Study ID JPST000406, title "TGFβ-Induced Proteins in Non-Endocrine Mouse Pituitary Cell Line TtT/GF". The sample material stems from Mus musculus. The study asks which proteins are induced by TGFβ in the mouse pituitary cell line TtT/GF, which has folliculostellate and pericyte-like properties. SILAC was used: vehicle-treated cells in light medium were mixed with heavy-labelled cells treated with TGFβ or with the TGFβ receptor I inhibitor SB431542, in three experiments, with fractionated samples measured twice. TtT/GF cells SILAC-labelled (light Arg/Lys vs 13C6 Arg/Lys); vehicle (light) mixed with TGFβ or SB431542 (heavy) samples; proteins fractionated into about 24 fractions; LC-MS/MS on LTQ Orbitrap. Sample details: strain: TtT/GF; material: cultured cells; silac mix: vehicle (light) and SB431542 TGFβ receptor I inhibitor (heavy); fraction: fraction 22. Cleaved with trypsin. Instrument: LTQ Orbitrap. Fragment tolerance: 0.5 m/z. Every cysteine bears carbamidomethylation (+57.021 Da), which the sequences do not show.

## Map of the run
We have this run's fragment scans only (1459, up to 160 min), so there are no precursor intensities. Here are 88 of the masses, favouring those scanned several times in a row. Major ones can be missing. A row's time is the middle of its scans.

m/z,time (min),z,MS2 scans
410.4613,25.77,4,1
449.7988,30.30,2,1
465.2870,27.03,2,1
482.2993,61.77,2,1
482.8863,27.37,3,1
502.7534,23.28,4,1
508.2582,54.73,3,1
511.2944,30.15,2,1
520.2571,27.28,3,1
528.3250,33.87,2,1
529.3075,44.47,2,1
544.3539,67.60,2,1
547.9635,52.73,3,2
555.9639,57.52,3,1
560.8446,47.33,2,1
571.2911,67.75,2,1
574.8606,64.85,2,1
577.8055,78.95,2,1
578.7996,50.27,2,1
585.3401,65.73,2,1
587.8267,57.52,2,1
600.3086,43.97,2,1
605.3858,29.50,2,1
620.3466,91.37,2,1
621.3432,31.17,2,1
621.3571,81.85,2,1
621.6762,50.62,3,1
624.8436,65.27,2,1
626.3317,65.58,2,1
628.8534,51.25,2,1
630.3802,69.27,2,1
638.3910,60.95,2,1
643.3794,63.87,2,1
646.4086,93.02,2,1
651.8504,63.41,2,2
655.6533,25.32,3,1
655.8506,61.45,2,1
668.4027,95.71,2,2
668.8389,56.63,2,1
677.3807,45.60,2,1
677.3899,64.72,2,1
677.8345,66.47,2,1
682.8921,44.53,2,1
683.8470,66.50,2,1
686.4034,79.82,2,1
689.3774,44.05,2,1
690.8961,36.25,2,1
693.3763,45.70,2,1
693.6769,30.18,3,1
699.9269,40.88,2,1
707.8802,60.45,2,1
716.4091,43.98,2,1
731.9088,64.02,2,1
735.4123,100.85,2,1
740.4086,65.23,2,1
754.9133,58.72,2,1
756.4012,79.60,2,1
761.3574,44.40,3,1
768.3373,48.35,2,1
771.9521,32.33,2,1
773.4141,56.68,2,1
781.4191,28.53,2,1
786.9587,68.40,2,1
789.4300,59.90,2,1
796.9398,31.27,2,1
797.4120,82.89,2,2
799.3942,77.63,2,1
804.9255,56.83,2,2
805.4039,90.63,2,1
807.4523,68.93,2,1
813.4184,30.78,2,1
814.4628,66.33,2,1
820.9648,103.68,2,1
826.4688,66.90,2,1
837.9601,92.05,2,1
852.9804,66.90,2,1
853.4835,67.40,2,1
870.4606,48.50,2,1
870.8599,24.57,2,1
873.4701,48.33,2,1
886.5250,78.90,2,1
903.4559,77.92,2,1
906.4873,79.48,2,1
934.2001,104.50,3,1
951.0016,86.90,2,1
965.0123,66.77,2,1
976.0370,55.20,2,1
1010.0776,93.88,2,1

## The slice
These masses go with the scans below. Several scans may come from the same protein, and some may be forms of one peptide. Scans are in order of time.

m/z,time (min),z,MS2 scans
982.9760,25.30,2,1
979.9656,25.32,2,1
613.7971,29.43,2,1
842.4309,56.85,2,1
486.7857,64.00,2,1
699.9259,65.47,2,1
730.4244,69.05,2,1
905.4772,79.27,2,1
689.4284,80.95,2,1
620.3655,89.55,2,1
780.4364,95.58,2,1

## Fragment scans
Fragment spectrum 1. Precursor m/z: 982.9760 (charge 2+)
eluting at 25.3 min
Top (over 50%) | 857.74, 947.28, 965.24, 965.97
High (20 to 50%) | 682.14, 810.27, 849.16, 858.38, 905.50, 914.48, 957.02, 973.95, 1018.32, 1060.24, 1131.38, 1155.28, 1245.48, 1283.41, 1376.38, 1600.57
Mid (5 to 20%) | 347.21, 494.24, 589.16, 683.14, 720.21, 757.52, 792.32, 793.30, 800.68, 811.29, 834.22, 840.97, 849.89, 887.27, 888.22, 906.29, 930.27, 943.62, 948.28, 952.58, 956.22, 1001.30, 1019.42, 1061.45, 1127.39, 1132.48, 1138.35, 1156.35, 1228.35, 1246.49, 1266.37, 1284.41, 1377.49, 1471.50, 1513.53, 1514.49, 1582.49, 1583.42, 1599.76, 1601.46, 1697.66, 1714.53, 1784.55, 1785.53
Matched peaks: 494.24 y4 | 682.14 y6 +GM | 810.27 y7 +Q | 947.28 y8 +H | 1060.24 y9 +L | 1131.38 y10 +A | 1245.48 y11 +N | 1376.38 y12 +M | 1513.53 y13 +H | 757.52 y13++ | 1600.57 y14 +S | 1714.53 y15 +N | 857.74 y15++ | 914.48 y16++ +L | 589.16 b5 | 720.21 b6 +M | 834.22 b7 +N | 1018.32 b9 +AL | 1155.28 b10 +H | 1283.41 b11 +Q | 1471.50 b13 +GM | 1784.55 b16 +QAN | 793.30 y7-NH3 | 930.27 y8-NH3 | 1228.35 y11-NH3 | 1697.66 y15-NH3 | 887.27 b8-H2O | 888.22 b8-NH3 | 1001.30 b9-NH3 | 1138.35 b10-NH3 | 1266.37 b11-NH3 | 1127.39 a10 | 800.68 y14++ or b14++ | 973.95 precursor-H2O++ | 683.14 y6 iso1 | 811.29 y7 iso1 | 948.28 y8 iso1 | 1019.42 b9 iso1 | 1132.48 y10 iso1 | 1156.35 b10 iso1 | 1246.49 y11 iso1 | 1284.41 b11 iso1 | 1377.49 y12 iso1 | 1514.49 y13 iso1 | 1601.46 y14 iso1 | 1785.53 b16 iso1
Peptide: HLNSHMNALHQGMQANR[Label:13C(6)]
P(correct): 99%

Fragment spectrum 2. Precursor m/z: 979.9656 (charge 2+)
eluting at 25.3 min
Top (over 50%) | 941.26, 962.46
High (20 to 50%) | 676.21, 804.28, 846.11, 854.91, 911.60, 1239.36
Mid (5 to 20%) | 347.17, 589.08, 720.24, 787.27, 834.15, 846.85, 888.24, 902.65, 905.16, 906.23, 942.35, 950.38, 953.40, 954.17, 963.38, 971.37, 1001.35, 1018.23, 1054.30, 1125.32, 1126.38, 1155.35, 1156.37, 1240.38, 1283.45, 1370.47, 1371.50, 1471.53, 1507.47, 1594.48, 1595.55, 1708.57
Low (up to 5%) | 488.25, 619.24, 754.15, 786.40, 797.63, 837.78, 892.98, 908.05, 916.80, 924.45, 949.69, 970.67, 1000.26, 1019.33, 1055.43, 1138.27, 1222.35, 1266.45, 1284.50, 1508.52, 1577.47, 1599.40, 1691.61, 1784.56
Against scan 1, the neutral mass is about 6.02 Da lighter. The peaks in common include scan 1's b5, b6, b7, b9, b10, b11, b13 and b16. Moved by the same mass: that scan's y4 to 488.25, y6 to 676.21, y7 to 804.28, y8 to 941.26, y9 to 1054.30.
Matched peaks: 488.25 y4 | 619.24 y5 +M | 676.21 y6 +G | 804.28 y7 +Q | 941.26 y8 +H | 1054.30 y9 +L | 1125.32 y10 +A | 1239.36 y11 +N | 1370.47 y12 +M | 1507.47 y13 +H | 754.15 y13++ | 1594.48 y14 +S | 797.63 y14++ | 1708.57 y15 +N | 854.91 y15++ | 911.60 y16++ +L | 589.08 b5 | 720.24 b6 +M | 834.15 b7 +N | 905.16 b8 +A | 1018.23 b9 +L | 1155.35 b10 +H | 1283.45 b11 +Q | 1471.53 b13 +GM | 1599.40 b14 +Q | 1784.56 b16 +AN | 1222.35 y11-NH3 | 1577.47 y14-NH3 | 1691.61 y15-NH3 | 888.24 b8-NH3 | 1000.26 b9-H2O | 1001.35 b9-NH3 | 1138.27 b10-NH3 | 1266.45 b11-NH3 | 970.67 precursor-H2O++ | 906.23 b8 iso1 | 942.35 y8 iso1 | 1019.33 b9 iso1 | 1055.43 y9 iso1 | 1126.38 y10 iso1 | 1156.37 b10 iso1 | 1240.38 y11 iso1 | 1284.50 b11 iso1 | 1371.50 y12 iso1 | 1508.52 y13 iso1 | 1595.55 y14 iso1
Peptide: HLNSHMNALHQGMQANR
P(correct): 99%

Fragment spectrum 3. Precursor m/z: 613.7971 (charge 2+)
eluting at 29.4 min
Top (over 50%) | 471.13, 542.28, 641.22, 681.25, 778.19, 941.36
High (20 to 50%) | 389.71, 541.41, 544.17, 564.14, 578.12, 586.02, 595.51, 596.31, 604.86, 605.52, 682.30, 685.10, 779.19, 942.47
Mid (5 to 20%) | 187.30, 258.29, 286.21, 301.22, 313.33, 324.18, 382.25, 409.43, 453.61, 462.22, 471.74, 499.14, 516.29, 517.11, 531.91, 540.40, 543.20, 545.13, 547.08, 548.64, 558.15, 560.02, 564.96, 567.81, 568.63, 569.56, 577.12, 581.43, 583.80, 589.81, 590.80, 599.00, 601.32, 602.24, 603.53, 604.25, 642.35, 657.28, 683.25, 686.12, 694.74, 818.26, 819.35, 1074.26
Matched peaks: 382.25 y3 +SNR[Label:13C(6)] | 542.28 y4 +C | 641.22 y5 +V | 778.19 y6 +H | 389.71 y6++ | 941.36 y7 +Y | 471.13 y7++ | 564.14 y8++ +W | 286.21 b2 +VW | 586.02 b4 +YH | 685.10 b5 +V | 657.28 a5 | 604.86 precursor-H2O++ | 605.52 precursor-NH3++ | 543.20 y4 iso1 | 642.35 y5 iso1 | 686.12 b5 iso1 | 779.19 y6 iso1 | 942.47 y7 iso1
Peptide: VWYHVCSNR[Label:13C(6)]
P(correct): 99%

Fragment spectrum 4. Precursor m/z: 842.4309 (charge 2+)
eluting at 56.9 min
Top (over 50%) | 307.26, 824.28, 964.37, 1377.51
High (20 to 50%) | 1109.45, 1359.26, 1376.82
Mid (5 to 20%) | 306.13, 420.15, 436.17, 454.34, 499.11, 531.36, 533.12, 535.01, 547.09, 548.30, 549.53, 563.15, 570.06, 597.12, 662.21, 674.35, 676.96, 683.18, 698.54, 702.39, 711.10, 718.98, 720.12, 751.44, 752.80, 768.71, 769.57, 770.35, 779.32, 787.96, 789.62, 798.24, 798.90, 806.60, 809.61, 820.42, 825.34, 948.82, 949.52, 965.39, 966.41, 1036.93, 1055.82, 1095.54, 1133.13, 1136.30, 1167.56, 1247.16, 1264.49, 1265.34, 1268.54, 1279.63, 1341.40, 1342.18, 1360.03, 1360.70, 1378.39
Matched peaks: 307.26 y3 +PGK[Label:13C(6)] | 420.15 y4 +L | 949.52 y9 | 1109.45 y10 +C | 676.96 y13++ +SGV | 1136.30 b11 | 1264.49 b12 +Q | 1377.51 b13 +L | 531.36 y5-NH3 | 1378.39 b13 iso1
Peptide: MLSSGVCTSNVQLPGK[Label:13C(6)]
P(correct): 99%

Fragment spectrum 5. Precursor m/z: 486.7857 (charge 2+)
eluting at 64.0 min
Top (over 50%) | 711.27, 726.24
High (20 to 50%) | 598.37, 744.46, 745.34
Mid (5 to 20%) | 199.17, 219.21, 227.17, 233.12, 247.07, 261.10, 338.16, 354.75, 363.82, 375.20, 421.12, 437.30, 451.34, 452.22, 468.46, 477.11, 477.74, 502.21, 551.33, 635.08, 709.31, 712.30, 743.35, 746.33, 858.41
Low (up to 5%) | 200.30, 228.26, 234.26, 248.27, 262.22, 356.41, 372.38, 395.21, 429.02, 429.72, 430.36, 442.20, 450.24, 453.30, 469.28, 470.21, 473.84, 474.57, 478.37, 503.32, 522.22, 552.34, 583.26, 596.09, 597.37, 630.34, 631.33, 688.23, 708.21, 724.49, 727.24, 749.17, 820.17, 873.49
Matched peaks: 338.16 y3 +NAK[Label:13C(6)] | 451.34 y4 +L | 598.37 y5 +F | 726.24 y6 +Q | 363.82 y6++ | 873.49 y7 +F | 437.30 y7++ | 247.07 b2 +VF | 375.20 b3 +Q | 522.22 b4 +F | 709.31 y6-NH3 | 219.21 a2 | 477.74 precursor-H2O++ | 727.24 y6 iso1
Peptide: VFQFLNAK[Label:13C(6)]
P(correct): 99%

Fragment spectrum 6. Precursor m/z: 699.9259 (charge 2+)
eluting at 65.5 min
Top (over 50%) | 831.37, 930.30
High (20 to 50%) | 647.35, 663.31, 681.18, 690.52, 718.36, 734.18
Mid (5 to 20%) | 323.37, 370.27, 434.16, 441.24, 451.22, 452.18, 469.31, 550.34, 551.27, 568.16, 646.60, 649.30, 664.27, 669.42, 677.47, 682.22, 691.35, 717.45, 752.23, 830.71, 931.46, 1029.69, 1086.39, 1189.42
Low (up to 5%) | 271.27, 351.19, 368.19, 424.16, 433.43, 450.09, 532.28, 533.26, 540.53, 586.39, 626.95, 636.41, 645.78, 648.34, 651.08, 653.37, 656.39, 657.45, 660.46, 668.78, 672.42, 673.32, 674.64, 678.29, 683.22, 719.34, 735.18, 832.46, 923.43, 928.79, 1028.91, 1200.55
Matched peaks: 451.22 y4 | 550.34 y5 +V | 647.35 y6 +P | 718.36 y7 +A | 831.37 y8 +L | 930.30 y9 +V | 1029.69 y10 +V | 1086.39 y11 +G | 1200.55 y12 +N | 649.30 y13++ +P | 469.31 b5 | 568.16 b6 +V | 681.18 b7 +L | 752.23 b8 +A | 1189.42 b12 | 434.16 y4-NH3 | 532.28 y5-H2O | 533.26 y5-NH3 | 663.31 b7-H2O | 734.18 b8-H2O | 441.24 a5 | 690.52 precursor-H2O++ | 648.34 y6 iso1 | 719.34 y7 iso1
Peptide: TPNGVVLAPVQLGK[Label:13C(6)]
P(correct): 99%

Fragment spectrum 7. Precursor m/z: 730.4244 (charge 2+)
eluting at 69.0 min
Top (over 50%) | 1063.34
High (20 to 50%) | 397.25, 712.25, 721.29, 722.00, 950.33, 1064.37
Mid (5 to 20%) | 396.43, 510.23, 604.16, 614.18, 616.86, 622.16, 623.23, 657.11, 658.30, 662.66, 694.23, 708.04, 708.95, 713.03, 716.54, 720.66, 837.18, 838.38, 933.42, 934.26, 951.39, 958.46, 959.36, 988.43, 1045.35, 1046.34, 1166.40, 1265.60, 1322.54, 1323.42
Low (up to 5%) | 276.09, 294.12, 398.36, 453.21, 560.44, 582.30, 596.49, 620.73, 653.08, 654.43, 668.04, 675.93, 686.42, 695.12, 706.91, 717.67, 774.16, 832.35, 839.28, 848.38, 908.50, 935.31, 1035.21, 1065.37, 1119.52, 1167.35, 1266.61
Matched peaks: 397.25 y3 +PFK[Label:13C(6)] | 510.23 y4 +I | 838.38 y7 +SQI | 1166.40 y10 +NTI | 1265.60 y11 +V | 1322.54 y12 +G | 294.12 b3 +HGV | 622.16 b6 +NTI | 837.18 b8 +SQ | 950.33 b9 +I | 1063.34 b10 +I | 276.09 b3-H2O | 604.16 b6-H2O | 1045.35 b10-H2O | 1046.34 b10-NH3 | 721.29 precursor-H2O++ | 398.36 y3 iso1 | 839.28 y7 iso1 | 1064.37 b10 iso1 | 1167.35 y10 iso1 | 1266.61 y11 iso1 | 1323.42 y12 iso1
Peptide: HGVNTISQIIPFK[Label:13C(6)]
P(correct): 99%

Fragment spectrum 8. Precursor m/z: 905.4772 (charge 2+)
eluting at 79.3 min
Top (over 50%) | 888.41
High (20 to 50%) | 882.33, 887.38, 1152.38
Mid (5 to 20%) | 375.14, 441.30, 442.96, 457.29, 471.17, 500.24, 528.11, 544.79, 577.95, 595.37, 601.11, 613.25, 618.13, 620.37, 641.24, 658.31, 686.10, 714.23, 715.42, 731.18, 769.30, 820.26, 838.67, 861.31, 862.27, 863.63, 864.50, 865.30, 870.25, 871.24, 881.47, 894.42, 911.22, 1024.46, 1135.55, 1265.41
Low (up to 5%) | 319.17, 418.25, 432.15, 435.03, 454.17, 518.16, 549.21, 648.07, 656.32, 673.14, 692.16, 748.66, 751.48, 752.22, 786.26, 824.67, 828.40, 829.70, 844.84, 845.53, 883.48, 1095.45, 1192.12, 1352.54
Matched peaks: 441.30 y3 +PYR[Label:13C(6)] | 601.11 y4 +C | 911.22 y7 +PVN | 1024.46 y8 +I | 1152.38 y9 +Q | 1265.41 y10 +L | 820.26 y13++ +PNY | 658.31 b6 | 786.26 b7 +Q | 1095.45 b10 +IPV | 528.11 b5-NH3 | 641.24 b6-NH3 | 769.30 b7-NH3 | 881.47 b8-H2O | 882.33 b8-NH3 | 1352.54 b12-NH3 | 883.48 b8-NH3 iso1
Peptide: LGPNYLQIPVNCPYR[Label:13C(6)]
P(correct): 99%

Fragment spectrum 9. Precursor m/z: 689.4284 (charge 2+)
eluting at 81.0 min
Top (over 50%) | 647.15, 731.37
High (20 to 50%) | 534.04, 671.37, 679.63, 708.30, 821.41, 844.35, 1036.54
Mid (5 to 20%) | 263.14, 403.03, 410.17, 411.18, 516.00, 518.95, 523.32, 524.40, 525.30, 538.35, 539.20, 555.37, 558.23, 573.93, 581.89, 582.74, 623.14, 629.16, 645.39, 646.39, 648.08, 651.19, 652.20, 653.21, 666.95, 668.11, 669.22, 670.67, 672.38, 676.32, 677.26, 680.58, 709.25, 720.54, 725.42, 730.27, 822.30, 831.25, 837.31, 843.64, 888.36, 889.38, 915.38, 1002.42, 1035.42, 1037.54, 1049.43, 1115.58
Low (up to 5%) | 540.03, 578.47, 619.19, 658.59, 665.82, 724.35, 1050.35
Matched peaks: 731.37 y7 | 844.35 y8 +I | 915.38 y9 +A | 1002.42 y10 +S | 1115.58 y11 +I | 558.23 y11++ | 534.04 b5 | 647.15 b6 +I | 629.16 b6-H2O | 1035.42 b10-H2O | 619.19 a6 | 648.08 b6 iso1
Peptide: YVISAIPPVLTAK[Label:13C(6)]
P(correct): 75%

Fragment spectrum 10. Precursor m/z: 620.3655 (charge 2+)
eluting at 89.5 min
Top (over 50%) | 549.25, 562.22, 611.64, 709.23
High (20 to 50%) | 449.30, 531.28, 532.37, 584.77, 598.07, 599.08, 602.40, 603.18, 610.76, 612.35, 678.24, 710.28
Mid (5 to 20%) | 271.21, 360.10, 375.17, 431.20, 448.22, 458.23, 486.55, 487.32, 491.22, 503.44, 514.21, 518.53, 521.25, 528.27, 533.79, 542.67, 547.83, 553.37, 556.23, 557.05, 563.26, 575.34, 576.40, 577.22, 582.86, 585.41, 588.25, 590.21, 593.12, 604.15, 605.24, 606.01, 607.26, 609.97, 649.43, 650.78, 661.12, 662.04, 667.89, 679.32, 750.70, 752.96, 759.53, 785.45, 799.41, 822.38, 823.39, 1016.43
Matched peaks: 562.22 y5 | 709.23 y6 +F | 822.38 y7 +L | 531.28 b5 | 678.24 b6 +F | 1016.43 b9 +PIQ | 448.22 y4-NH3 | 514.21 b5-NH3 | 661.12 b6-NH3 | 611.64 precursor-H2O++ | 563.26 y5 iso1 | 662.04 b6-NH3 iso1 | 679.32 b6 iso1 | 710.28 y6 iso1
Peptide: GVNFLFPIQAK[Label:13C(6)]
P(correct): 99%

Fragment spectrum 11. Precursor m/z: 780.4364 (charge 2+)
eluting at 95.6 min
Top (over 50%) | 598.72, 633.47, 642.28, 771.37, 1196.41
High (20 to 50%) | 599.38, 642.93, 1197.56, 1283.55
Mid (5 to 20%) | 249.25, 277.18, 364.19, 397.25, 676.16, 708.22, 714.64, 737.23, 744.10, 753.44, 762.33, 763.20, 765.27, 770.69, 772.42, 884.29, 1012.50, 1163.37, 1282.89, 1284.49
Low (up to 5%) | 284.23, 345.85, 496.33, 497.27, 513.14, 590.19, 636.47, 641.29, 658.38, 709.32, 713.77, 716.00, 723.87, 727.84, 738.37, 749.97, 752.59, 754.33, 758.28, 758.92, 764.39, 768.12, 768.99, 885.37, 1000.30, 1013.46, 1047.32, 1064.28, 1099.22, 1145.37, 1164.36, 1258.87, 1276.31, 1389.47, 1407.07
Matched peaks: 397.25 y3 +LMK[Label:13C(6)] | 496.33 y4 +V | 884.29 y8 | 1012.50 y9 +Q | 1196.41 y11 +PS | 598.72 y11++ | 1283.55 y12 +S | 642.28 y12++ | 723.87 y13++ +Y | 277.18 b2 +LY | 364.19 b3 +S | 676.16 b6 +PSQ | 1064.28 b10 | 1163.37 b11 +V | 633.47 y12-H2O++ | 1047.32 b10-NH3 | 1145.37 b11-H2O | 1389.47 b13-H2O | 885.37 y8 iso1 | 1013.46 y9 iso1 | 1164.36 b11 iso1 | 1197.56 y11 iso1 | 1284.49 y12 iso1
Peptide: LYSPSQIGAFVLMK[Label:13C(6)]
P(correct): 99%

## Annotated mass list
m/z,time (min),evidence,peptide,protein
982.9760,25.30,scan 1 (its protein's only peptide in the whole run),HLNSHMNALHQGMQANR[Label:13C(6)],G6pdx (rests on one peptide)
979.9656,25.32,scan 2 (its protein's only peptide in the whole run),HLNSHMNALHQGMQANR,G6pdx (rests on one peptide)
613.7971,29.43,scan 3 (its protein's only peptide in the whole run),VWYHVCSNR[Label:13C(6)],Ddx1 (rests on one peptide)
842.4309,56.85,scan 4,MLSSGVCTSNVQLPGK[Label:13C(6)],Rdh11
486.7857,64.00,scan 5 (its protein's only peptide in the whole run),VFQFLNAK[Label:13C(6)],Rpl24 (rests on one peptide)
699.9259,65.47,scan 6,TPNGVVLAPVQLGK[Label:13C(6)],Dync1h1
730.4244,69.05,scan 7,HGVNTISQIIPFK[Label:13C(6)],Rsl1d1
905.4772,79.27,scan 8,LGPNYLQIPVNCPYR[Label:13C(6)],Cat
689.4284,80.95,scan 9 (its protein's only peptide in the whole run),YVISAIPPVLTAK[Label:13C(6)] (uncertain),"Maoa, if the peptide is right (rests on one peptide)"
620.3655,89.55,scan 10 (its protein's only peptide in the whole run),GVNFLFPIQAK[Label:13C(6)],Ddx21 (rests on one peptide)
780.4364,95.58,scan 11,LYSPSQIGAFVLMK[Label:13C(6)],Hspa9